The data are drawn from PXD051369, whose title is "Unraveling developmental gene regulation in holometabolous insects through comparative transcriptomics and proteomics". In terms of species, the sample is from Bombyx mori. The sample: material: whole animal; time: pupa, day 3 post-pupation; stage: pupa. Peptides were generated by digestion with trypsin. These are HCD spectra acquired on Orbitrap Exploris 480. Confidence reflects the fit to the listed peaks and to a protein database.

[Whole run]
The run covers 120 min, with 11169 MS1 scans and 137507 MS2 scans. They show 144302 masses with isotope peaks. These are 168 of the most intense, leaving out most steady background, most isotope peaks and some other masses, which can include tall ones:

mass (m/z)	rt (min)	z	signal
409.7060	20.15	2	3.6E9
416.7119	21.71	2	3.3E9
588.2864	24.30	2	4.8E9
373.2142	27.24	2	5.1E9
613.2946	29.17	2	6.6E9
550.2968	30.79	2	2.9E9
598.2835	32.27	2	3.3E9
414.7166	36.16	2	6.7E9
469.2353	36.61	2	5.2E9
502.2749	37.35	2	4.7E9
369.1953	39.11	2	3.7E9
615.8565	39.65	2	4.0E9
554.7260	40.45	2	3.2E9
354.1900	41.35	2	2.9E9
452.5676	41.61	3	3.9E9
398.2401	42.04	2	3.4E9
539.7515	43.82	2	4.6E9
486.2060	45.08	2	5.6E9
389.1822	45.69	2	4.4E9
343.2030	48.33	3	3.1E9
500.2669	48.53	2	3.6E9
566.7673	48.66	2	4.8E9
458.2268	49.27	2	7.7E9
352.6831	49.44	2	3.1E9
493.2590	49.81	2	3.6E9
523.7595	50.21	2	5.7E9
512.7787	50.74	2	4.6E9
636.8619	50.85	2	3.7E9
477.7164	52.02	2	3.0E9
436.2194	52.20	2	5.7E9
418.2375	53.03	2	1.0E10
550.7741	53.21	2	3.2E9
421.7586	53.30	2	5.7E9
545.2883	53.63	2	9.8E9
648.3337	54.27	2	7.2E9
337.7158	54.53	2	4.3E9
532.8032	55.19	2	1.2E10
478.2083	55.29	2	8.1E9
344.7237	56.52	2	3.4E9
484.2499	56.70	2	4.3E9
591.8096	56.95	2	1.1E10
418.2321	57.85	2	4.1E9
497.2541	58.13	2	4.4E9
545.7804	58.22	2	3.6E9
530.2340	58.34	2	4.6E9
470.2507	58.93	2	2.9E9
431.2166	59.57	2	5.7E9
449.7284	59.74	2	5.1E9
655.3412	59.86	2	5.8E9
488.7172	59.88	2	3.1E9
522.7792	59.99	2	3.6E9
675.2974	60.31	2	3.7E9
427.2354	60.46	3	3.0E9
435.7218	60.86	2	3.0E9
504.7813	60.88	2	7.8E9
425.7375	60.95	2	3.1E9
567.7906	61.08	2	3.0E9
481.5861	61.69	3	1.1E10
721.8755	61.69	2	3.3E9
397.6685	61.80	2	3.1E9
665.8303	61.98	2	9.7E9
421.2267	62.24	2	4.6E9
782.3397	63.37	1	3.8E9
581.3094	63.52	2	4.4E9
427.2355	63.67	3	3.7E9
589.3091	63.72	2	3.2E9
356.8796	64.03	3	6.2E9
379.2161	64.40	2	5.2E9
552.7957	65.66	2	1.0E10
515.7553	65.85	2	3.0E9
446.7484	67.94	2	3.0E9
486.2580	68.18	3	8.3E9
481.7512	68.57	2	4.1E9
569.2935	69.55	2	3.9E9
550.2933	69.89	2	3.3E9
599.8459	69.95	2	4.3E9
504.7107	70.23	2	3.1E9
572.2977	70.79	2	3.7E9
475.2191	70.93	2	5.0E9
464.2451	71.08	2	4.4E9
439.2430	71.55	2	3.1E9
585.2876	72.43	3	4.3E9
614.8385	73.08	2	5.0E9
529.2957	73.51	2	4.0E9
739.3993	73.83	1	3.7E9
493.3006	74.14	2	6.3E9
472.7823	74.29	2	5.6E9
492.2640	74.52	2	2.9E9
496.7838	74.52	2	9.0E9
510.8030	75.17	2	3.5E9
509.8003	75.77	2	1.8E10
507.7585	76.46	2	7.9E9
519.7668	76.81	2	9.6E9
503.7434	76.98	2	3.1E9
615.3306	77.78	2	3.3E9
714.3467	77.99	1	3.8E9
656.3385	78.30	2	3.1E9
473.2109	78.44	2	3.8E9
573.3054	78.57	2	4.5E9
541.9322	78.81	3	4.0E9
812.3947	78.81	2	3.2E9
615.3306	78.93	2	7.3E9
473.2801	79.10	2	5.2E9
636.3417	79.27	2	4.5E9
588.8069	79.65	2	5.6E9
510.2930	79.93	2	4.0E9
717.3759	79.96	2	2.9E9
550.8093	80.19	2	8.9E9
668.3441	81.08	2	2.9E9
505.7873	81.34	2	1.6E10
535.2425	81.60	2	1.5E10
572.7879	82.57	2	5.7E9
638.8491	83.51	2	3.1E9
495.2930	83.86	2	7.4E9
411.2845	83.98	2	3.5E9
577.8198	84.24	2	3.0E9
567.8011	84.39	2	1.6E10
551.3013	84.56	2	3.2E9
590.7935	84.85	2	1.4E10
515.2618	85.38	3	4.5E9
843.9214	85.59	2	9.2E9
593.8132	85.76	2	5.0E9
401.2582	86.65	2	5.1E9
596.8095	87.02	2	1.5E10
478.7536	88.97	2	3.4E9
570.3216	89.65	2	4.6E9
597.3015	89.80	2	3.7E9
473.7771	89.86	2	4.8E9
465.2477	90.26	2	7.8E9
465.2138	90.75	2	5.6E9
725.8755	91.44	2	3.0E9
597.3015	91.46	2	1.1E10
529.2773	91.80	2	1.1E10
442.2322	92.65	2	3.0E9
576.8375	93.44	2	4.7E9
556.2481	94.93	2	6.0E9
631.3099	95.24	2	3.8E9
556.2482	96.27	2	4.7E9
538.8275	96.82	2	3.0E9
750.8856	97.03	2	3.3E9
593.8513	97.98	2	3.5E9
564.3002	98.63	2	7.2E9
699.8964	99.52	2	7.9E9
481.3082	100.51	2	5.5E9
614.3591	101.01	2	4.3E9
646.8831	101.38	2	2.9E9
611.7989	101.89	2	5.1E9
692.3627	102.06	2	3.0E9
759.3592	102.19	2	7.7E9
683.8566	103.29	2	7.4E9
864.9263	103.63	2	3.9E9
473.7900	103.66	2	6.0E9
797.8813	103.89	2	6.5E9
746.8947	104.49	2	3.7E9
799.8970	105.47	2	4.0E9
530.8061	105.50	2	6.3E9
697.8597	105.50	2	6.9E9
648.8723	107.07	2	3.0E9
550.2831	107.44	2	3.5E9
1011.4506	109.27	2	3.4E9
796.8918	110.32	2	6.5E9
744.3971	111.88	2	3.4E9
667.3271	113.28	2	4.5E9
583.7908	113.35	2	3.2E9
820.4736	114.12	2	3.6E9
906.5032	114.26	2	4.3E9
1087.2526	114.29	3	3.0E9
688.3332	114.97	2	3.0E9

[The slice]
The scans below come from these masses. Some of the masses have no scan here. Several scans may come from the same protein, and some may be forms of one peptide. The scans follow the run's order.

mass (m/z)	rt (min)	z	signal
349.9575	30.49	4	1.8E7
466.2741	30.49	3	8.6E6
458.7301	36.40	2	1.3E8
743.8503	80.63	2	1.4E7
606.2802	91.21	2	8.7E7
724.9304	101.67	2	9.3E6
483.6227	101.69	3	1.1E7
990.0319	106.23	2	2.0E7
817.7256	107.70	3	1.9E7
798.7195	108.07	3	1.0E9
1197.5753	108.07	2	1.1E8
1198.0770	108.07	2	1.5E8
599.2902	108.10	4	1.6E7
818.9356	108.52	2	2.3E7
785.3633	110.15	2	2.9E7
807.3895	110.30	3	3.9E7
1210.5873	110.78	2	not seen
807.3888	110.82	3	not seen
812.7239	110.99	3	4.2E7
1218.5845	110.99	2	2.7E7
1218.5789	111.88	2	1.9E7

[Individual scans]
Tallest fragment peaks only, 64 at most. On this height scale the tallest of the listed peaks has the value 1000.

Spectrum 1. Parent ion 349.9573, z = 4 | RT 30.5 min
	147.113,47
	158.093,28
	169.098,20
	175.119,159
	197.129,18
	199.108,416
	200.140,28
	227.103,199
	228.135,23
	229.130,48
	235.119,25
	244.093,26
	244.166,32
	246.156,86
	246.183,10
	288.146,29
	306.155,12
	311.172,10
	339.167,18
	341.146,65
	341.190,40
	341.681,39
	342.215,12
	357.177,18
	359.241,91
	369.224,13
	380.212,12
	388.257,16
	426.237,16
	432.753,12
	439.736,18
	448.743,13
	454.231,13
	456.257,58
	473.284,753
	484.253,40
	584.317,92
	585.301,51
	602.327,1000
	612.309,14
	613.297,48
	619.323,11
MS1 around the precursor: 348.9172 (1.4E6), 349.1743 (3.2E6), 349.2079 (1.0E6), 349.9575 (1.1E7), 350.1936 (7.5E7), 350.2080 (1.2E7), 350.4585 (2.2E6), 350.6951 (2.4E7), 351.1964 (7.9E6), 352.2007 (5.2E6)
Hits:
1. HPAVKPEHLAAVK - 90%
From: 4-coumarate--CoA ligase 1-like (A0A8R2GAB0)
Matched peaks: y1 at 147.113, b3-H2O at 288.146, b2 at 235.119, b8-H2O 2+ at 439.736, y4 at 388.257, b8 2+ at 448.743, b7 2+ at 380.212, b3 at 306.155, y8 2+ at 432.753, y2 at 246.183

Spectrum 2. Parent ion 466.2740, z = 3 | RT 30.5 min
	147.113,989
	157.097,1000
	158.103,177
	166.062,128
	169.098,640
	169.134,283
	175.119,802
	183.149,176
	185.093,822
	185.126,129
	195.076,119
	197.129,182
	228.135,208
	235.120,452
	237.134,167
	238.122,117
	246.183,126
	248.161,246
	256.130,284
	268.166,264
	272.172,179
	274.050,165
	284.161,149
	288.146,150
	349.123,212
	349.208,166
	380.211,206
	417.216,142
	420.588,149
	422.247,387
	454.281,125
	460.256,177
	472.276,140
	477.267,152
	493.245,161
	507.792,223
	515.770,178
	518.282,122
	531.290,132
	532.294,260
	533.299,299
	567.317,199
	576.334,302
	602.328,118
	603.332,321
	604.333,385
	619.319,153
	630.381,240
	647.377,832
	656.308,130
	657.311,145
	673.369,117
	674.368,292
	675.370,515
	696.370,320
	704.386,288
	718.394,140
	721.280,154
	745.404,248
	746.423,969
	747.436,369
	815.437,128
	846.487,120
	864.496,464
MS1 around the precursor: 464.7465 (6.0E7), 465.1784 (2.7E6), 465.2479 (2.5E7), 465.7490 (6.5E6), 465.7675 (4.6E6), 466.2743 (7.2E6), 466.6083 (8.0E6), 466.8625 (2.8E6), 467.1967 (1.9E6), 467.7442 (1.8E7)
Same neutral mass as scan 1, at another charge and at about the same time. Recurring here: that scan's b2, b7 2+, y1 and y2.
Hits:
1. HPAVKPEHLAAVK - 99%
From: 4-coumarate--CoA ligase 1-like (A0A8R2GAB0)
Matched peaks: y1 at 147.113, y8 at 864.496, b2 at 235.120, b10-NH3 2+ at 532.294, b7 2+ at 380.211, b11-H2O 2+ at 567.317, b3-H2O at 288.146, y12 3+ at 420.588, y2 at 246.183, y8-H2O at 846.487
Likely co-fragmented peptide: SPAAAAAVDR (2+, m/z 464.75): y1 at 175.119, b2 at 185.093, b3 at 256.130, y4 at 460.256, y5 at 531.290, y6 at 602.328, y7 at 673.369

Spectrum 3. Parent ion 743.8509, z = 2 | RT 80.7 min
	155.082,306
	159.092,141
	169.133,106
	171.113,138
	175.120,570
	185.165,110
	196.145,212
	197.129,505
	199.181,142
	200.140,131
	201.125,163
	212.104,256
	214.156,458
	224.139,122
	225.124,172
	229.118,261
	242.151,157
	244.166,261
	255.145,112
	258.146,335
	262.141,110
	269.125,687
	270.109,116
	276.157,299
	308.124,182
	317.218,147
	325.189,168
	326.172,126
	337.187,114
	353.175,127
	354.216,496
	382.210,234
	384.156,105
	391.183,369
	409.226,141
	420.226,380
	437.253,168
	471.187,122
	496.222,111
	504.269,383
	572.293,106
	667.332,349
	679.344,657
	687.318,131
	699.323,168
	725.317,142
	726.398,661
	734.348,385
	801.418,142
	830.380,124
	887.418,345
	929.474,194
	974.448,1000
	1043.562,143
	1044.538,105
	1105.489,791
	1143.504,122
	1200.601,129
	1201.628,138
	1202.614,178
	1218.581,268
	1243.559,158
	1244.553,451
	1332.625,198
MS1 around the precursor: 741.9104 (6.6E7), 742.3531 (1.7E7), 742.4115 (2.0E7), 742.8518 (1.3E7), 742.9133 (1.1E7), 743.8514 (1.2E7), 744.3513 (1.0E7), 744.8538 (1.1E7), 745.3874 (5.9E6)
Hits:
1. GPNLMSGYYLDEK - 99%
From: 4-coumarate--CoA ligase 1-like (A0A8R2GAB0)
Matched peaks: y8 at 974.448, y9 at 1105.489, b3 at 269.125, a4 at 354.216, y4 at 504.269, y3 at 391.183, y5 at 667.332, y7 at 887.418, y2-H2O at 258.146, b2 at 155.082, y2 at 276.157, y10 at 1218.581, b4 at 382.210, y11 at 1332.625, int SGY at 308.124, int PNL at 325.189, int SGYY at 471.187, b5-NH3 at 496.222, int GYY at 384.156

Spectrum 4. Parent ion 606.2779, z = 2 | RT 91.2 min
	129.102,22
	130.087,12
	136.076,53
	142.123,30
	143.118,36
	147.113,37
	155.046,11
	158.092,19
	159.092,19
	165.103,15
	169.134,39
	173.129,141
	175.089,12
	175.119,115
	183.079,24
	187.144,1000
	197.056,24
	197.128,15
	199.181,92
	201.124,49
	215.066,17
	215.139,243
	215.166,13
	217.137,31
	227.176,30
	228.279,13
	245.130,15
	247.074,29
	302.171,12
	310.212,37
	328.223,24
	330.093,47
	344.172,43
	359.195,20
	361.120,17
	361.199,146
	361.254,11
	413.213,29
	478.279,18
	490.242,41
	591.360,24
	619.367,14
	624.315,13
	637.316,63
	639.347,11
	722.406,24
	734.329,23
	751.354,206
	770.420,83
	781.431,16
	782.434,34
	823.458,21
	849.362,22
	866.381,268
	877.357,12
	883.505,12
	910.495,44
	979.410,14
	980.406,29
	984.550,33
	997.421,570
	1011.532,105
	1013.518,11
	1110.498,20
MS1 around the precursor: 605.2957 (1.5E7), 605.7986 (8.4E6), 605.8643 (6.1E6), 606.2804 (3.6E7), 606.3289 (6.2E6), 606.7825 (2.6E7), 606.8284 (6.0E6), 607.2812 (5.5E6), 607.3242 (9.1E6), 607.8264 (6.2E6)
Hits:
1. TLMDNFEWR - 99%
From: beta-glucosidase (692627, Q86D78)
Matched peaks: a2 at 187.144, y7 at 997.421, y6 at 866.381, b2 at 215.139, y5 at 751.354, y2 at 361.199, y1 at 175.119, y4 at 637.316, y2-NH3 at 344.172, y3 at 490.242, int LM-CO at 217.137, int MD at 247.074, y5-NH3 at 734.329, y6-NH3 at 849.362, y8 at 1110.498, immonium W at 159.092, y1-NH3 at 158.092, int MDN at 361.120, int LM at 245.130, b2-H2O at 197.128, y7-H2O at 979.410

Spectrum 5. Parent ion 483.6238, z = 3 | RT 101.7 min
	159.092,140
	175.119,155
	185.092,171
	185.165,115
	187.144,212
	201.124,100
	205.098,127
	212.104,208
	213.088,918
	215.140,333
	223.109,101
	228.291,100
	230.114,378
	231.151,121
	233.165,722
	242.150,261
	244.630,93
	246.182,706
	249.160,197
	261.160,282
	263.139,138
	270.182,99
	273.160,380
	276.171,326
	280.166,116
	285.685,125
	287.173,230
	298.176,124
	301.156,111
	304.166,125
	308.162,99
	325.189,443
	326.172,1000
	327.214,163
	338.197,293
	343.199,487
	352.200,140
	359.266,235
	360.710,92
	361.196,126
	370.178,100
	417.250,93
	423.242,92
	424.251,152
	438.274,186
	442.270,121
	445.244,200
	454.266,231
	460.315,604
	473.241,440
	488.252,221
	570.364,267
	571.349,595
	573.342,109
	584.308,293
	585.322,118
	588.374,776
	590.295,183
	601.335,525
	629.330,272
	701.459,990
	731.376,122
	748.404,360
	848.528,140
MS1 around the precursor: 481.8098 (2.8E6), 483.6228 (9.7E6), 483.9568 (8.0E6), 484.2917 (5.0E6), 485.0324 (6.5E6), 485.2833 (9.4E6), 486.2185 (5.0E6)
Hits:
1. FKPDLFLQTIVK - 99%
From: 4-coumarate--CoA ligase 1-like (A0A8R2GAB0)
Matched peaks: int PDL at 326.172, y6 at 701.459, y5 at 588.374, y2 at 246.182, y4 at 460.315, y5-NH3 at 571.349, b5 at 601.335, int LQT at 343.199, int LQT-H2O at 325.189, int PDLF at 473.241, b6 at 748.404, b2 at 276.171, b5-NH3 at 584.308, y5-H2O at 570.364, y3 at 359.266, int KPDL at 454.266, b4 at 488.252, y7 at 848.528, y5-H2O 2+ at 285.685, b6-NH3 at 731.376, int QTIV at 442.270, a5 at 573.342, b4 2+ at 244.630

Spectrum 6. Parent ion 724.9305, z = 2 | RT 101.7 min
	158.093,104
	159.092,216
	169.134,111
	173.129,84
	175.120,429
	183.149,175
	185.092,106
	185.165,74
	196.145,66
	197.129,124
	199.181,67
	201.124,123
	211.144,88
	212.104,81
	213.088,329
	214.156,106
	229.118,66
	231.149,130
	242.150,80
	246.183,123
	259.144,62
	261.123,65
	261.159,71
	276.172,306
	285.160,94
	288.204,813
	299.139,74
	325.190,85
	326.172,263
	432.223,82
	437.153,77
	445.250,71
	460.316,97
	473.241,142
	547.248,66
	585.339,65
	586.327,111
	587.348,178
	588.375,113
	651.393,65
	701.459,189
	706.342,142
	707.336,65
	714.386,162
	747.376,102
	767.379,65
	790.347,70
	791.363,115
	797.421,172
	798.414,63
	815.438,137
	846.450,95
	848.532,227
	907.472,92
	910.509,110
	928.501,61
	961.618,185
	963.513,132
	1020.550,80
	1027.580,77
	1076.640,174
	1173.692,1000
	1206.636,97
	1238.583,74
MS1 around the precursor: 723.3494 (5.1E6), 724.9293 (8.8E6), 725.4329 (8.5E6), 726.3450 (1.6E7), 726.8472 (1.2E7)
Same neutral mass as scan 5, at another charge and at about the same time. Shared peaks include scan 5's b2, y2, y4, y5, y6 and y7.
Hits:
1. FKPDLFLQTIVK - 99%
From: 4-coumarate--CoA ligase 1-like (A0A8R2GAB0)
Matched peaks: y10 at 1173.692, b2 at 276.172, int PDL at 326.172, y7 at 848.532, y6 at 701.459, y8 at 961.618, y10 2+ at 587.348, y9 at 1076.640, int PDLFLQ at 714.386, int PDLF at 473.241, y2 at 246.183, y5 at 588.375, int PDLFL at 586.327, y4 at 460.316, y11 2+ at 651.393, b2-NH3 at 259.144

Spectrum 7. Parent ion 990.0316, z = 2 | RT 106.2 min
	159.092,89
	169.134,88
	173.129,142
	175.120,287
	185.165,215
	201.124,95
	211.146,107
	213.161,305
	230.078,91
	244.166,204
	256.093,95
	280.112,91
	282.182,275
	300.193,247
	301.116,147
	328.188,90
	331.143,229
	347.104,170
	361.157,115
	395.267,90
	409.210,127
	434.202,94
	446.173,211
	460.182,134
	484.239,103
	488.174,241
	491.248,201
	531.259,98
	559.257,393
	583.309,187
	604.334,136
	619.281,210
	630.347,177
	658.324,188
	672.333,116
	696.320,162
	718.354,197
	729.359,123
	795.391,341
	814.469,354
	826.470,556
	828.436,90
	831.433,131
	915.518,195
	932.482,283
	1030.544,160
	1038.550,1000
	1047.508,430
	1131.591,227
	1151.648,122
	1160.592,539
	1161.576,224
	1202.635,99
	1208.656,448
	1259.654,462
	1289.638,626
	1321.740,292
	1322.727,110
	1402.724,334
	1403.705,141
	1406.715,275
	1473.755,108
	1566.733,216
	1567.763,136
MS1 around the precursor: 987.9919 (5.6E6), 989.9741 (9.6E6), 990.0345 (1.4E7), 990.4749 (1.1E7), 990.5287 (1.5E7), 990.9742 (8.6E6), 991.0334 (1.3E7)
Hits:
1. VLDC[Carbamidomethyl]AVLGIPDPVTGEVPK - 99%
From: 4-coumarate--CoA ligase 1-like (A0A8R2GAB0)
Matched peaks: y8 at 826.470, y12 at 1208.656, b5 at 559.257, b2 at 213.161, y13 at 1321.740, a3 at 300.193, int C[Carbamidomethyl]AV at 331.143, a2 at 185.165, int DC[Carbamidomethyl]AV at 446.173, y2 at 244.166, b6 at 658.324, int PVTGEV at 583.309, y6 at 630.347, int DC[Carbamidomethyl]A at 347.104, int PDPV at 409.210, int PVTGE at 484.239, a5 at 531.259, b3 at 328.188, b8 at 828.436
Likely co-fragmented peptide: EFNDALELDTIVNASGDR (2+, m/z 989.97): y1 at 175.120, y4 at 434.202, y6 at 619.281, y7 at 718.354, y8 at 831.433, y9 at 932.482, y10 at 1047.508, y11 at 1160.592, y12 at 1289.638, y13 at 1402.724, y14 at 1473.755

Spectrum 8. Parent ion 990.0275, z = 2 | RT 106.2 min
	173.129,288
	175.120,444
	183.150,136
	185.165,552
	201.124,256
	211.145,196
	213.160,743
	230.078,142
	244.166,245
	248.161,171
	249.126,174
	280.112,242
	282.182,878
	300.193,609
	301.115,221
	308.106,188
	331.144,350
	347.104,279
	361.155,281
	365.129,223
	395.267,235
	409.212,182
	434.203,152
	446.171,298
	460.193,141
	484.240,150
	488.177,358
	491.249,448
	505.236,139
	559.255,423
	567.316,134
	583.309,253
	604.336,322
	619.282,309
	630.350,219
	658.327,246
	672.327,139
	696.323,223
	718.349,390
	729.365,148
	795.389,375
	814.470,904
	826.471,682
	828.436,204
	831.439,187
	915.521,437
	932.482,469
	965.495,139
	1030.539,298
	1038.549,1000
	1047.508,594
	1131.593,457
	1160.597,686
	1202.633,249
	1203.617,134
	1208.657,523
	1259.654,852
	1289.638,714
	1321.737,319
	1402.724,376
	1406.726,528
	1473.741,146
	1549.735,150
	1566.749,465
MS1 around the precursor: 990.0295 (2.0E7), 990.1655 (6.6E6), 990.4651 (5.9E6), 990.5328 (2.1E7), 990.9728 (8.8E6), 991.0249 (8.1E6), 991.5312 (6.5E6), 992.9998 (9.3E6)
Same precursor as scan 7 and at about the same time. The peaks in common include scan 7's b5, b6, b8, y2, y6, y8, y12 and y13.
Hits:
1. VLDC[Carbamidomethyl]AVLGIPDPVTGEVPK - 99%
From: 4-coumarate--CoA ligase 1-like (A0A8R2GAB0)
Matched peaks: b2 at 213.160, y8 at 826.471, a3 at 300.193, a2 at 185.165, y12 at 1208.657, b5 at 559.255, int C[Carbamidomethyl]AV at 331.144, y13 at 1321.737, int DC[Carbamidomethyl]AV at 446.171, int DC[Carbamidomethyl]A at 347.104, int PVTGEV at 583.309, b6 at 658.327, y2 at 244.166, y6 at 630.350, b8 at 828.436, int PDPV at 409.212, int PVTGE at 484.240, y11-H2O 2+ at 567.316
Likely co-fragmented peptide: EFNDALELDTIVNASGDR (2+, m/z 989.97): y1 at 175.120, y4 at 434.203, y5 at 505.236, y6 at 619.282, y7 at 718.349, y8 at 831.439, y9 at 932.482, y10 at 1047.508, y11 at 1160.597, y12 at 1289.638, y13 at 1402.724

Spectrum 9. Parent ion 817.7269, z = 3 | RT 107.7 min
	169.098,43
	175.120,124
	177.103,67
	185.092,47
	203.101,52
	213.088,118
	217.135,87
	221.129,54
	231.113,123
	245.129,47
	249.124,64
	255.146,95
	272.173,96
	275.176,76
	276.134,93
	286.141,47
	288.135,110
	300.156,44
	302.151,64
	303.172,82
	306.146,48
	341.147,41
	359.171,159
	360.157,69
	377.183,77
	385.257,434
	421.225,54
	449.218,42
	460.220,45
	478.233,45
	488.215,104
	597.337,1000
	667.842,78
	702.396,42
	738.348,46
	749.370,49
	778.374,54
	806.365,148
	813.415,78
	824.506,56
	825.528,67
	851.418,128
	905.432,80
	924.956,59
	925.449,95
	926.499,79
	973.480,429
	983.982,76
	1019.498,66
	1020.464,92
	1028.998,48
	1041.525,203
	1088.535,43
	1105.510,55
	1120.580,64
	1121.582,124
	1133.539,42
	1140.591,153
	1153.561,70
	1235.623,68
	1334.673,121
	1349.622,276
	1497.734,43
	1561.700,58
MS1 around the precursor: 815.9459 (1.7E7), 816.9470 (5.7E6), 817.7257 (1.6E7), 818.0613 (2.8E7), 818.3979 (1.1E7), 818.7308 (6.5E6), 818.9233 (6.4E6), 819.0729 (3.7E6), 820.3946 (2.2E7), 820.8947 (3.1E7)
Hits:
1. AGFTEPFGFYH[Carbamidomethyl]VDITDPDLPR - 90%
From: beta-glucosidase (692627, Q86D78)
Matched peaks: y5 at 597.337, y3 at 385.257, y16 2+ at 973.480, y9 at 1041.525, b4-H2O at 359.171, y10 at 1140.591, int PFGFYH[Carbamidomethyl] at 806.365, y14 2+ at 851.418, y1 at 175.120, int FT-H2O at 231.113, y11 at 1334.673, int DP at 213.088, int GFT-H2O at 288.135, b5-H2O at 488.215, y2 at 272.173, y2-NH3 at 255.146, b3 at 276.134, int PF-CO at 217.135, y8 at 926.499, y7 at 813.415, y11 2+ at 667.842, b4 at 377.183, int PFG at 302.151, int FT at 249.124, y15 2+ at 924.956, int FT-CO at 221.129, y12 2+ at 749.370, int GFT at 306.146, y17-H2O 2+ at 1028.998, int DP-CO at 185.092, int PF at 245.129, y18 2+ at 1088.535, y12 at 1497.734, int PFGF at 449.218

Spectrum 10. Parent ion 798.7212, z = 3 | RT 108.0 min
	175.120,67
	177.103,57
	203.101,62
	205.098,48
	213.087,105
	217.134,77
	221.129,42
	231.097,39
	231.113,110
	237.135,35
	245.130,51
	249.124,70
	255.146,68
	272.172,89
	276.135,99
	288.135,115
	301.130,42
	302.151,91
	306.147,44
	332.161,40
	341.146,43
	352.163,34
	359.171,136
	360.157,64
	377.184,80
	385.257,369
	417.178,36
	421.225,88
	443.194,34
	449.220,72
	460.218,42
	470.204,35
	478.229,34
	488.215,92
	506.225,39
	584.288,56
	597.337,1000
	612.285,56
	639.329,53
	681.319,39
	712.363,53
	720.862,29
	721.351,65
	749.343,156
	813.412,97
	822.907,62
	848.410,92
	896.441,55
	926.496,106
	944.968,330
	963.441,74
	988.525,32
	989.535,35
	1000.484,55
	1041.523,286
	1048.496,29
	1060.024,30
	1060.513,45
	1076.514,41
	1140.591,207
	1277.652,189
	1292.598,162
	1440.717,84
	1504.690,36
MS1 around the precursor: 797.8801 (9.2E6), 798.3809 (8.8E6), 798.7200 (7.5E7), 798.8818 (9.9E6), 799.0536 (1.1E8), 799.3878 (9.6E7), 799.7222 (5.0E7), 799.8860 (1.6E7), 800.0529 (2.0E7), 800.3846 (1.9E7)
Against scan 9, this peptide measures about 57.02 Da lighter. Shared peaks include scan 9's y1, y2, y3, y5, y7, y8, y9 and y10. Shifted by that mass, divided by the ion's charge: that scan's y11 to 1277.652, y11 2+ to 639.329, y12 to 1440.717, y12 2+ to 720.862, y14 2+ to 822.907.
Hits:
1. AGFTEPFGFYHVDITDPDLPR - 99%
From: beta-glucosidase (692627, Q86D78)
Matched peaks: y5 at 597.337, y3 at 385.257, y16 2+ at 944.968, y9 at 1041.523, y10 at 1140.591, y11 at 1277.652, int PFGFYH at 749.343, b4-H2O at 359.171, int GFT-H2O at 288.135, int FT-H2O at 231.113, y8 at 926.496, int DP at 213.087, b3 at 276.135, y7 at 813.412, b5-H2O at 488.215, int PFG at 302.151, y2 at 272.172, y12 at 1440.717, b4 at 377.184, int PF-CO at 217.134, int PFGF at 449.220, int FT at 249.124, y2-NH3 at 255.146, y1 at 175.120, y14 2+ at 822.907, int TE-CO at 203.101, int GF-CO at 177.103, int PFGFY at 612.285, y17-H2O 2+ at 1000.484, y15 2+ at 896.441, y11 2+ at 639.329, y6 at 712.363, int PF at 245.130, int GF at 205.098, int GFT at 306.147, int FT-CO at 221.129, int YH at 301.130, b5 at 506.225, int TE at 231.097, int HV at 237.135, int HVD at 352.163, a5 at 478.229, y12 2+ at 720.862

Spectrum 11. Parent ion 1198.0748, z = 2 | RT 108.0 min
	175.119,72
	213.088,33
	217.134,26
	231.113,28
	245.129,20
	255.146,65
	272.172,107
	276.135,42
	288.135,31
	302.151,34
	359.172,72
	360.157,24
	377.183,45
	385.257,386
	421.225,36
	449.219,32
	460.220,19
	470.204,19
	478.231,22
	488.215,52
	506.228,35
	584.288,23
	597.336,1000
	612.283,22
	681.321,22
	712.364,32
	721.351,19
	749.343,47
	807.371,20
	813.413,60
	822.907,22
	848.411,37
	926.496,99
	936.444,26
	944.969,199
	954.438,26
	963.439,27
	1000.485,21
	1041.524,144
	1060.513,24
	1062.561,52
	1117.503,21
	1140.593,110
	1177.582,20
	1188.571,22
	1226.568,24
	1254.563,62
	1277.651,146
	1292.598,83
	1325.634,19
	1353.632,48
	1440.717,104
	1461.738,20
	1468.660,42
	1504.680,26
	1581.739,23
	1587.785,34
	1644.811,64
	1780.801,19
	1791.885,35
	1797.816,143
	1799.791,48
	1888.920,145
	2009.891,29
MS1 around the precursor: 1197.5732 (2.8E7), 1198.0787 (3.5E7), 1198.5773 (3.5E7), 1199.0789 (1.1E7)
Hits:
1. AGFTEPFGFYHVDITDPDLPR as its M+1 isotope - 99%
From: beta-glucosidase (692627, Q86D78)
Matched peaks: y5 at 597.336, y3 at 385.257, y16 2+ at 944.969, y11 at 1277.651, y16 at 1888.920, y9 at 1041.524, b16 at 1797.816, y10 at 1140.593, y2 at 272.172, y12 at 1440.717, y8 at 926.496, y1 at 175.119, b4-H2O at 359.172, y2-NH3 at 255.146, y14 at 1644.811, b11 at 1254.563, y7 at 813.413, b5-H2O at 488.215, b12 at 1353.632, int PFGFYH at 749.343, b4 at 377.183, b3 at 276.135, b13 at 1468.660, b5 at 506.228, y15 at 1791.885, int PFG at 302.151, y13 at 1587.785, int DP at 213.088, y6 at 712.364, int PFGF at 449.219, b18 at 2009.891, b9 at 954.438, int PF-CO at 217.134, a11 at 1226.568, b14 at 1581.739, int PFGFY at 612.283, p-H2O 2+ at 1188.571, y14 2+ at 822.907, a5 at 478.231, y17-H2O 2+ at 1000.485, b10 at 1117.503, b8 at 807.371, int PF at 245.129, a12 at 1325.634

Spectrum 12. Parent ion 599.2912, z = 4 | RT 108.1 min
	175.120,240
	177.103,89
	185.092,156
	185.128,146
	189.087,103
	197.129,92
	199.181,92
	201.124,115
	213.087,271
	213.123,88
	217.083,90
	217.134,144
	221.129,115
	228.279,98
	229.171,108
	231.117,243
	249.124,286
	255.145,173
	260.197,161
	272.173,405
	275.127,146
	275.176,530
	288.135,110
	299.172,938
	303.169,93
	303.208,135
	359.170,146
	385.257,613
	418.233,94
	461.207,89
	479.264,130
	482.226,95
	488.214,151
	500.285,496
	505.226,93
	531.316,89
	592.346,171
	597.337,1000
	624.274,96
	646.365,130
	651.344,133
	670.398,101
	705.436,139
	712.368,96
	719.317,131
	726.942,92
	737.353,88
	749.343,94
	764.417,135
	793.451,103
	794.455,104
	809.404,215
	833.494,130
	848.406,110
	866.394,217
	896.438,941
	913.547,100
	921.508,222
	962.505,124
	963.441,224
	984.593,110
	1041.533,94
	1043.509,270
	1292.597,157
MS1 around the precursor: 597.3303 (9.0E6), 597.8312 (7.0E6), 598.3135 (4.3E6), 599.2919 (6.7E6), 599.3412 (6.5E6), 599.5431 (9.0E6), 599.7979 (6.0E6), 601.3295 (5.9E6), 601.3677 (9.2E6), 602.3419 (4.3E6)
Same neutral mass as scan 10, in a different charge state and at about the same time. Recurring here: that scan's y1, y2, y3, y5, y6, y9 and y15 2+.
Hits:
1. AGFTEPFGFYHVDITDPDLPR - 90%
From: beta-glucosidase (692627, Q86D78)
Matched peaks: y5 at 597.337, y15 2+ at 896.438, y5 2+ at 299.172, y3 at 385.257, y4 at 500.285, y2 at 272.173, int FT at 249.124, int DP at 213.087, y1 at 175.120, y2-NH3 at 255.145, int DP-CO at 185.092, b5-H2O at 488.214, b4-H2O at 359.170, int FT-CO at 221.129, int TD-CO at 189.087, y6 at 712.368, int PFGFYH at 749.343, y9 at 1041.533, int TD at 217.083

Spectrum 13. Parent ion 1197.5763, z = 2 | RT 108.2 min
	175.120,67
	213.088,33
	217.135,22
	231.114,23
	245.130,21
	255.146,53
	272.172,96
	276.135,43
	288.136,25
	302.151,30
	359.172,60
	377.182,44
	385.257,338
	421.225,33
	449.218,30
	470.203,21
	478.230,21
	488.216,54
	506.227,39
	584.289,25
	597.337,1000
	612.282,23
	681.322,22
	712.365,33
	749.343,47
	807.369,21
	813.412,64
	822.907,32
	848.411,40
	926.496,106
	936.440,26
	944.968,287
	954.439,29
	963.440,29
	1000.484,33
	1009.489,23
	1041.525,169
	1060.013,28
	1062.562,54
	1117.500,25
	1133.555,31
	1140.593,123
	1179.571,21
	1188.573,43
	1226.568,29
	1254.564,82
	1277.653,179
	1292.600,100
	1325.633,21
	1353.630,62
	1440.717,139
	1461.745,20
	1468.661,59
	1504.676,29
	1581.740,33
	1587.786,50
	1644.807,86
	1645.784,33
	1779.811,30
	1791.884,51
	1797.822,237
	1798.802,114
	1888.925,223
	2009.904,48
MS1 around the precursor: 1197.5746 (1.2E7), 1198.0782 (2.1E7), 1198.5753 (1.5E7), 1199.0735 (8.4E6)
The same neutral mass as scan 12, at another charge and at about the same time. Recurring here: that scan's y1, y2, y3, y5, y6 and y9.
Hits:
1. AGFTEPFGFYHVDITDPDLPR - 99%
From: beta-glucosidase (692627, Q86D78)
Matched peaks: y5 at 597.337, y3 at 385.257, y16 2+ at 944.968, b16 at 1797.822, y16 at 1888.925, y11 at 1277.653, y9 at 1041.525, y12 at 1440.717, y10 at 1140.593, y8 at 926.496, y2 at 272.172, y14 at 1644.807, b11 at 1254.564, y1 at 175.120, y7 at 813.412, b12 at 1353.630, b4-H2O at 359.172, b13 at 1468.661, b5-H2O at 488.216, y2-NH3 at 255.146, y15 at 1791.884, y13 at 1587.786, b18 at 2009.904, int PFGFYH at 749.343, b4 at 377.182, b3 at 276.135, p-H2O 2+ at 1188.573, b5 at 506.227, y6 at 712.365, y17-H2O 2+ at 1000.484, b14 at 1581.740, int DP at 213.088, y14 2+ at 822.907, y19 2+ at 1133.555, int PFGF at 449.218, int PFG at 302.151, b16-H2O at 1779.811, b9 at 954.439, a11 at 1226.568, y18 2+ at 1060.013, b10 at 1117.500, int PFGFY at 612.282, y17 2+ at 1009.489, int PF-CO at 217.135, b8 at 807.369, a5 at 478.230, a12 at 1325.633, int PF at 245.130

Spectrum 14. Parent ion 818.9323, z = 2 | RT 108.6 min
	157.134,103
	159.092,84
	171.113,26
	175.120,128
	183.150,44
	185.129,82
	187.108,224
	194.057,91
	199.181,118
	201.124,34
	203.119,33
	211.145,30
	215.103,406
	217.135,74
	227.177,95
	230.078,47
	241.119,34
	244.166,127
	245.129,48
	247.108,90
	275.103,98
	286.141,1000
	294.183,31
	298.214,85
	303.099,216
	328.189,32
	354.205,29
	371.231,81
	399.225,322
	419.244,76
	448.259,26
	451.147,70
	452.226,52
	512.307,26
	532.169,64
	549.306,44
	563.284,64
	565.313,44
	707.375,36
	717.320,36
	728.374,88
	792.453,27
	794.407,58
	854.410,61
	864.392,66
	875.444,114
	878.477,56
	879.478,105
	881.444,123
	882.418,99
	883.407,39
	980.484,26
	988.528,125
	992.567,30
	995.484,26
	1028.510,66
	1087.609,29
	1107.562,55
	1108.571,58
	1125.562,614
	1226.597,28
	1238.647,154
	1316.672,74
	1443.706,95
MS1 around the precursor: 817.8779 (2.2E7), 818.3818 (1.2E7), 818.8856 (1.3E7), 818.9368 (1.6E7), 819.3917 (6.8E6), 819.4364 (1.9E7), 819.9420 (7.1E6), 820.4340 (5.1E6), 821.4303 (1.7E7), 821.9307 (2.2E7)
Hits:
1. DVAILPFSSGTTGFPK - 99%
From: 4-coumarate--CoA ligase 1-like (A0A8R2GAB0)
Matched peaks: b3 at 286.141, y11 at 1125.562, b2 at 215.103, b4 at 399.225, a2 at 187.108, y12 at 1238.647, y2 at 244.166, y9 at 881.444, int IL-CO at 199.181, int AI-CO at 157.134, int IL at 227.177, int AIL at 298.214, int AI at 185.129, a4 at 371.231, int PF-CO at 217.135, y10 at 1028.510, y11 2+ at 563.284, y8 at 794.407, int PF at 245.129, y5 at 549.306, int LP-CO at 183.150, y7 at 707.375, int LP at 211.145, y4 at 448.259, b5 at 512.307, int VA at 171.113

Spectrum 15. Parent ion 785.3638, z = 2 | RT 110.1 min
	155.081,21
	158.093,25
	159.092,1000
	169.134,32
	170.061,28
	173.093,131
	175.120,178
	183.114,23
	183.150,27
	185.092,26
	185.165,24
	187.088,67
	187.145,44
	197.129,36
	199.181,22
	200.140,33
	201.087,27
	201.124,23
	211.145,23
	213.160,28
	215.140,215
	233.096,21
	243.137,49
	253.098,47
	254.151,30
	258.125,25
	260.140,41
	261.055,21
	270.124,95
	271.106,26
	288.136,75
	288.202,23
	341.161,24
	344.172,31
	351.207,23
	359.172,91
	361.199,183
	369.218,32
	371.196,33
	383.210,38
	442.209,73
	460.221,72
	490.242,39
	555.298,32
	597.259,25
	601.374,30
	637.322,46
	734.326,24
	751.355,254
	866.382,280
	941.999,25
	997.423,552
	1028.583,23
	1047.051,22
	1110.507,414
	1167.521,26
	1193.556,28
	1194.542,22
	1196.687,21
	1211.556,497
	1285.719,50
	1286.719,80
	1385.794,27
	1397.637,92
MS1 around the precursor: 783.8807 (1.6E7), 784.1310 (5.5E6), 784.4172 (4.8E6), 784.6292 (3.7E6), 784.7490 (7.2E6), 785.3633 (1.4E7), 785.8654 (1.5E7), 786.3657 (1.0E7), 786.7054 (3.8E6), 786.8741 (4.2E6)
Relative to scan 4, the neutral mass is about 358.17 Da heavier. Recurring here: scan 4's y1, y2, y3, y5, y6, y7 and y8.
Hits:
1. TAWTLMDNFEWR - 99%
From: beta-glucosidase (692627, Q86D78)
Matched peaks: immonium W at 159.092, y7 at 997.423, y9 at 1211.556, y8 at 1110.507, y6 at 866.382, y5 at 751.355, int TL at 215.140, y2 at 361.199, y1 at 175.120, b2 at 173.093, int WT-H2O at 270.124, y10 at 1397.637, b3 at 359.172, int WT at 288.136, b4-H2O at 442.209, b4 at 460.221, int TL-CO at 187.145, int WT-CO at 260.140, y3 at 490.242, int TL-H2O at 197.129, b5-H2O at 555.298, y2-NH3 at 344.172, y1-NH3 at 158.093, int AW at 258.125, b3-H2O at 341.161, y5-NH3 at 734.326, b2-H2O at 155.081

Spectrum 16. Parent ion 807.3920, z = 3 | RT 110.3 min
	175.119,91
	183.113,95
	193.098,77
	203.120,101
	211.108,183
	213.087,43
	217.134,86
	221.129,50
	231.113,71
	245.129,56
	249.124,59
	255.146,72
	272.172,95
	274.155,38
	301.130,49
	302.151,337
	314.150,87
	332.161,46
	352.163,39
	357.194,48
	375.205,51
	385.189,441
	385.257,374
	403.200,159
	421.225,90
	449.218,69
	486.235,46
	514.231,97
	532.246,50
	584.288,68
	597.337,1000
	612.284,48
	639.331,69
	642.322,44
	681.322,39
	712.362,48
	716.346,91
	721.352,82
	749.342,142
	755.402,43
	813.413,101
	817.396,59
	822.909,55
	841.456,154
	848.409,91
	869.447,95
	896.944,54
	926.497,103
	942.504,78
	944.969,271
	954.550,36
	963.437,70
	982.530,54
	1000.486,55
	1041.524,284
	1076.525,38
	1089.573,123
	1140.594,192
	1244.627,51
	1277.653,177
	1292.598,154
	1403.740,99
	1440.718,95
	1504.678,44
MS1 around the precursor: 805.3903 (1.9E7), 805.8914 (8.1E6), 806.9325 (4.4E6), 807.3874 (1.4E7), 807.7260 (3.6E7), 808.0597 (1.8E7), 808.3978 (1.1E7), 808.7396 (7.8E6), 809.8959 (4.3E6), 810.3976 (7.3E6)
Compared with scan 10, this peptide measures about 26.01 Da heavier. The peaks in common include that scan's y8, y9, y10, y11, y11 2+, y12, y14 2+ and y16 2+. Shifted by that mass: that scan's b3 to 302.151, b4 to 403.200, b5 to 532.246.
Hits:
1. [Delta:H(2)C(2)]-AGFTEPFGFYHVDITDPDLPR - 85%
2. other - 15%
From: beta-glucosidase (692627, Q86D78)
Matched peaks: y5 at 597.337, b4-H2O at 385.189, y3 at 385.257, b3 at 302.151, y9 at 1041.524, y16 2+ at 944.969, y10 at 1140.594, y11 at 1277.653, b4 at 403.200, int PFGFYH at 749.342, y8 at 926.497, y7 at 813.413, b5-H2O at 514.231, y2 at 272.172, y12 at 1440.718, y1 at 175.119, int PF-CO at 217.134, y2-NH3 at 255.146, int FT-H2O at 231.113, y11 2+ at 639.331, int PFGF at 449.218, int FT at 249.124, int PF at 245.129, y17-H2O 2+ at 1000.486, y14 2+ at 822.909, a4 at 375.205, int FT-CO at 221.129, b5 at 532.246, int YH at 301.130, int PFGFY at 612.284, y6 at 712.362, int DP at 213.087, b12-H2O 2+ at 681.322, int HVD at 352.163, a3 at 274.155

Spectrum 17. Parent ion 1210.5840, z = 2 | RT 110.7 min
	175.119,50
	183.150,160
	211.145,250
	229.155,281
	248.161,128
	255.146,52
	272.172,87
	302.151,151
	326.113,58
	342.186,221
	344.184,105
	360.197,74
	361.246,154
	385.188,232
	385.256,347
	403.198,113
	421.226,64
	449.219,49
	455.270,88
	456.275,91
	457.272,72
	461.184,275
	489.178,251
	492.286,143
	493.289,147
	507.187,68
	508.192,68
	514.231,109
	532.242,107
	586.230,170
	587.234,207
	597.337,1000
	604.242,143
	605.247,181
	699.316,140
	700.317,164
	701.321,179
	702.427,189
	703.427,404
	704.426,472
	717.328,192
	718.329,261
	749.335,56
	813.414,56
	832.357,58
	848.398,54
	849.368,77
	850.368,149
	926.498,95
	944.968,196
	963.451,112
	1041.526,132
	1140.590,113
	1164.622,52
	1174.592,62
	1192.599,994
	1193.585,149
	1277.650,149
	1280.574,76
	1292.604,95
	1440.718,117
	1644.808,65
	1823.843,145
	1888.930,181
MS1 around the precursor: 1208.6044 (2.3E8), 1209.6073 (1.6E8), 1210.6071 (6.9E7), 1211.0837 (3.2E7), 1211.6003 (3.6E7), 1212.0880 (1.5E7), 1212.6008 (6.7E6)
The same neutral mass as scan 16, at another charge and at about the same time. Shared peaks include scan 16's y5, y7, y8, y9, y10, y11, y12 and y16 2+.
Hits:
1. [Delta:H(2)C(2)]-AGFTEPFGFYHVDITDPDLPR - 80%
2. other - 20%
From: beta-glucosidase (692627, Q86D78), if the peptide is right
Matched peaks: y5 at 597.337, y3 at 385.256, b4-H2O at 385.188, y16 2+ at 944.968, y16 at 1888.930, b3 at 302.151, y11 at 1277.650, b16 at 1823.843, y9 at 1041.526, y12 at 1440.718, y10 at 1140.590, b4 at 403.198, b5-H2O at 514.231, b5 at 532.242, y8 at 926.498, y2 at 272.172, b11 at 1280.574, y14 at 1644.808, y7 at 813.414, y2-NH3 at 255.146, y1 at 175.119, int PFGF at 449.219

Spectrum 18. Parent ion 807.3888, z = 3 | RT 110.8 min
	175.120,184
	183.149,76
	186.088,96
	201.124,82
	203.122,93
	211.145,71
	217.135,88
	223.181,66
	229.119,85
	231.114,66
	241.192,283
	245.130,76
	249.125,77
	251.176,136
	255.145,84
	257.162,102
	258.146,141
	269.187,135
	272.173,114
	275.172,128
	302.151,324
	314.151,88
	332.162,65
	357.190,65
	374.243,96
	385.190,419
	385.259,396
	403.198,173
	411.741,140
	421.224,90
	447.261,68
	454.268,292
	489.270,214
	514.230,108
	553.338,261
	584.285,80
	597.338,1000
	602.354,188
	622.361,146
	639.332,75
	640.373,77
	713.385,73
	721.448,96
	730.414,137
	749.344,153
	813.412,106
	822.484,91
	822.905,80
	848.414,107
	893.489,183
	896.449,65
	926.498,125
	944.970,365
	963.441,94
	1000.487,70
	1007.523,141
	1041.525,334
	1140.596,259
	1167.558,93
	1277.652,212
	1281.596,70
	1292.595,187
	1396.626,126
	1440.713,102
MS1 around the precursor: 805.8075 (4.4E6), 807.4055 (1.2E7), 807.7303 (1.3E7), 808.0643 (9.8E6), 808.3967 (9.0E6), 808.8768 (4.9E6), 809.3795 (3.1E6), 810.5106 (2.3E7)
Same precursor as scan 16. The peaks in common include that scan's y8, y9, y10, y11, y11 2+, y12, y14 2+ and y16 2+.
Hits:
1. [Delta:H(2)C(2)]-AGFTEPFGFYHVDITDPDLPR - 85%
2. other - 15%
From: beta-glucosidase (692627, Q86D78)
Matched peaks: y5 at 597.338, b4-H2O at 385.190, y3 at 385.259, y16 2+ at 944.970, y9 at 1041.525, b3 at 302.151, y10 at 1140.596, y11 at 1277.652, y1 at 175.120, b4 at 403.198, int PFGFYH at 749.344, y8 at 926.498, y2 at 272.173, b5-H2O at 514.230, y7 at 813.412, y12 at 1440.713, int PF-CO at 217.135, int DI at 229.119, y2-NH3 at 255.145, int DI-CO at 201.124, y14 2+ at 822.905, int FT at 249.125, int PF at 245.130, int LP-CO at 183.149, y11 2+ at 639.332, int LP at 211.145, y17-H2O 2+ at 1000.487, int FT-H2O at 231.114, y15 2+ at 896.449

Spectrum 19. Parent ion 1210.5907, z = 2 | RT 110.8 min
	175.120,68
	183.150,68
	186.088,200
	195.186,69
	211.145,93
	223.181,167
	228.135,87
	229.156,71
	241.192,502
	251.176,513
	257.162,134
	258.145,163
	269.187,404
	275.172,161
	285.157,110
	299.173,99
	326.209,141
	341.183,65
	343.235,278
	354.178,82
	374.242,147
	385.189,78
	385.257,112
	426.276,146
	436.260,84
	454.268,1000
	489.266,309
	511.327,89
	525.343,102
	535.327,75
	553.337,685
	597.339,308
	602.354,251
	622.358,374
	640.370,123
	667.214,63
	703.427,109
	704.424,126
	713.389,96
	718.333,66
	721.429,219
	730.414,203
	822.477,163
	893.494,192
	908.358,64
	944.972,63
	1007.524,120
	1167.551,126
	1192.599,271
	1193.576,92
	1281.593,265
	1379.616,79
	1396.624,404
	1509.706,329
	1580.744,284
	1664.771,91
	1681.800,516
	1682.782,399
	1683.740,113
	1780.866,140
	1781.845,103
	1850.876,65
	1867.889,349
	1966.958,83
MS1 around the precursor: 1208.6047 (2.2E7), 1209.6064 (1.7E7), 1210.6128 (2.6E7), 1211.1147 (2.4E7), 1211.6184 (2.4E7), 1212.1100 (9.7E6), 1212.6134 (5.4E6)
Hits:
1. [Delta:H(2)C(2)]-AGFTEPFGFYHVDITDPDLPR - 25%
2. NANGGC[Carbamidomethyl]VQNGARDSLGIPRNGHR - 20%
3. other - 55%
The fragments do not clearly separate these candidates.
From: beta-glucosidase (692627, Q86D78), if the peptide is right
Matched peaks (top candidate): y5 at 597.339, y3 at 385.257, b4-H2O at 385.189, y1 at 175.120, y16 2+ at 944.972

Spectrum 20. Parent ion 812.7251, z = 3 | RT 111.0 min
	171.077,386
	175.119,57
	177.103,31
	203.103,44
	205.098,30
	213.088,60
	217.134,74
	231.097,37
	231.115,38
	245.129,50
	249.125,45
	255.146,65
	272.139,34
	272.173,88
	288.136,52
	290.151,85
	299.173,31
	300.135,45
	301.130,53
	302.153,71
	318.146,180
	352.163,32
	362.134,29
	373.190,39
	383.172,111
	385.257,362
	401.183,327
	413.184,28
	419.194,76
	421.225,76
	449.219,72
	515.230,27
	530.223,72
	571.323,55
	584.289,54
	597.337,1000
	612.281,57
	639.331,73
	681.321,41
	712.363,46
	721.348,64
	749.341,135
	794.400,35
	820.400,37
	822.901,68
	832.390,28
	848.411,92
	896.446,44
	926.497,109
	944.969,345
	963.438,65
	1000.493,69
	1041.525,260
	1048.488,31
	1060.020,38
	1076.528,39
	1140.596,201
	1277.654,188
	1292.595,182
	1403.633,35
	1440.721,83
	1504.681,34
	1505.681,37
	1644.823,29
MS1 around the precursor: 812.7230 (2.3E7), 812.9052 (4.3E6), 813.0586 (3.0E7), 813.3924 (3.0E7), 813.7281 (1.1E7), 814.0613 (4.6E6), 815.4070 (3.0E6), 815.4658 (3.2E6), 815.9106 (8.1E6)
Against scan 9, this peptide measures about 15.01 Da lighter. The peaks in common include scan 9's y1, y2, y3, y5, y8, y9 and y10.
Hits:
1. [Acetyl]-AGFTEPFGFYHVDITDPDLPR - 85%
2. other - 15%
From: beta-glucosidase (692627, Q86D78)
Matched peaks: y5 at 597.337, b2 at 171.077, y3 at 385.257, y16 2+ at 944.969, b4-H2O at 401.183, y9 at 1041.525, y10 at 1140.596, y11 at 1277.654, b3 at 318.146, int PFGFYH at 749.341, y8 at 926.497, y2 at 272.173, a3 at 290.151, y12 at 1440.721, b4 at 419.194, int PF-CO at 217.134, y11 2+ at 639.331, int PFGF at 449.219, b5-H2O at 530.223, int PFG at 302.153, y17-H2O 2+ at 1000.493, y14 2+ at 822.901, y2-NH3 at 255.146, int DP at 213.088, int PFGFY at 612.281, y1 at 175.119, int YH at 301.130, int PF at 245.129, y6 at 712.363, int FT at 249.125, b3-H2O at 300.135, int TE-CO at 203.103, y15 2+ at 896.446, y18 2+ at 1060.020, int FT-H2O at 231.115, int TE at 231.097, y13 2+ at 794.400, int HVD at 352.163, y5 2+ at 299.173, int GF-CO at 177.103, int GF at 205.098, y14 at 1644.823, int FGFY at 515.230

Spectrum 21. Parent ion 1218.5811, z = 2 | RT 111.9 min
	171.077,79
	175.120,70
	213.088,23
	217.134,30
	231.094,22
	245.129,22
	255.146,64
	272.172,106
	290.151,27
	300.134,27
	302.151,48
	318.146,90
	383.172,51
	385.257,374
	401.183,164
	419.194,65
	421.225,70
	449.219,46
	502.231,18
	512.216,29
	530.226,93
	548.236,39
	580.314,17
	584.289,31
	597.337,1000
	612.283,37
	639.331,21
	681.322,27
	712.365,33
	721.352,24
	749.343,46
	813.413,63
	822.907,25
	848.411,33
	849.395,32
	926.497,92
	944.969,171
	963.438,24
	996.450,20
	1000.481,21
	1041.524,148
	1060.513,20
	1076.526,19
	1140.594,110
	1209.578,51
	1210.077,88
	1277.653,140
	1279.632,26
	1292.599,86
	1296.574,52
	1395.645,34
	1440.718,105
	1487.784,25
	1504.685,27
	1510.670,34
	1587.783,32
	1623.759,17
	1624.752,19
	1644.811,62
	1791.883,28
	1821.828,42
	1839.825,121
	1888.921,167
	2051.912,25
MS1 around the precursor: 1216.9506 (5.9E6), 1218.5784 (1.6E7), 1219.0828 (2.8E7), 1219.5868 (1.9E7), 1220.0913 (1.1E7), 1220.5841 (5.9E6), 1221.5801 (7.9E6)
Same neutral mass as scan 20, at another charge. Recurring here: scan 20's y9, y10, y11, y11 2+, y12, y14, y14 2+ and y16 2+.
Hits:
1. [Acetyl]-AGFTEPFGFYHVDITDPDLPR - 70%
2. other - 30%
From: beta-glucosidase (692627, Q86D78), if the peptide is right
Matched peaks: y5 at 597.337, y3 at 385.257, y16 2+ at 944.969, y16 at 1888.921, b4-H2O at 401.183, y9 at 1041.524, y11 at 1277.653, b16 at 1839.825, y10 at 1140.594, y2 at 272.172, y12 at 1440.718, b5-H2O at 530.226, y8 at 926.497, b3 at 318.146, p-NH3 2+ at 1210.077, b2 at 171.077, y1 at 175.120, b4 at 419.194, y2-NH3 at 255.146, y7 at 813.413, y14 at 1644.811, b11 at 1296.574, p-H2O 2+ at 1209.578, int PFG at 302.151, int PFGF at 449.219, int PFGFYH at 749.343, b16-H2O at 1821.828, b5 at 548.236, int PFGFY at 612.283, b13 at 1510.670, b12 at 1395.645, y6 at 712.365, y13 at 1587.783, int PF-CO at 217.134, y15 at 1791.883, b3-H2O at 300.134, a3 at 290.151, b18 at 2051.912, y14 2+ at 822.907, int DP at 213.088, int PF at 245.129, y17-H2O 2+ at 1000.481, y11 2+ at 639.331, b9 at 996.450, b14 13C at 1624.752, y5-NH3 at 580.314, b14 at 1623.759

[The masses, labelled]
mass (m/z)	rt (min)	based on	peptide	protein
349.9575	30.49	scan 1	HPAVKPEHLAAVK	4-coumarate--CoA ligase 1-like (A0A8R2GAB0)
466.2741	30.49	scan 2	HPAVKPEHLAAVK	4-coumarate--CoA ligase 1-like (A0A8R2GAB0)
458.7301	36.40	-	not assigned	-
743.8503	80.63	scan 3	GPNLMSGYYLDEK	4-coumarate--CoA ligase 1-like (A0A8R2GAB0)
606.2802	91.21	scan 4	TLMDNFEWR	beta-glucosidase (Q86D78)
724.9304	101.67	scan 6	FKPDLFLQTIVK	4-coumarate--CoA ligase 1-like (A0A8R2GAB0)
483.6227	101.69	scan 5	FKPDLFLQTIVK	4-coumarate--CoA ligase 1-like (A0A8R2GAB0)
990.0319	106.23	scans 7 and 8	VLDC[Carbamidomethyl]AVLGIPDPVTGEVPK	4-coumarate--CoA ligase 1-like (A0A8R2GAB0)
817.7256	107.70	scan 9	AGFTEPFGFYH[Carbamidomethyl]VDITDPDLPR	beta-glucosidase (Q86D78)
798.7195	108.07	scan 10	AGFTEPFGFYHVDITDPDLPR	beta-glucosidase (Q86D78)
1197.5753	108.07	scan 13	AGFTEPFGFYHVDITDPDLPR	beta-glucosidase (Q86D78)
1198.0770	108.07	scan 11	AGFTEPFGFYHVDITDPDLPR as its M+1 isotope	beta-glucosidase (Q86D78)
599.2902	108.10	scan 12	AGFTEPFGFYHVDITDPDLPR	beta-glucosidase (Q86D78)
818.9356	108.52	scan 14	DVAILPFSSGTTGFPK	4-coumarate--CoA ligase 1-like (A0A8R2GAB0)
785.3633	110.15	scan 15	TAWTLMDNFEWR	beta-glucosidase (Q86D78)
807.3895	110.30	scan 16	[Delta:H(2)C(2)]-AGFTEPFGFYHVDITDPDLPR	beta-glucosidase (Q86D78)
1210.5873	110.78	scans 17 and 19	[Delta:H(2)C(2)]-AGFTEPFGFYHVDITDPDLPR (uncertain)	beta-glucosidase (Q86D78), if the peptide is right
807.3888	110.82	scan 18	[Delta:H(2)C(2)]-AGFTEPFGFYHVDITDPDLPR	beta-glucosidase (Q86D78)
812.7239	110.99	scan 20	[Acetyl]-AGFTEPFGFYHVDITDPDLPR	beta-glucosidase (Q86D78)
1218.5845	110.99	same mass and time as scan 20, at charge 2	[Acetyl]-AGFTEPFGFYHVDITDPDLPR	beta-glucosidase (Q86D78)
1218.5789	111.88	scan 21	[Acetyl]-AGFTEPFGFYHVDITDPDLPR (uncertain)	beta-glucosidase (Q86D78), if the peptide is right

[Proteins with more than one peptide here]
- Scans 1, 2, 3, 5, 6, 7, 8 and 14: 5 peptides of 4-coumarate--CoA ligase 1-like (A0A8R2GAB0). These scans cover residues 212-227, 294-305, 324-336, 420-432 and 490-508 of its 565 residues.
- Scans 4, 9, 10, 11, 12, 13, 15, 16, 18 and 20: 3 peptides of beta-glucosidase (692627, Q86D78). These scans cover residues 437-469 of its 491 residues. Scans 17, 19 and 21 may belong here too.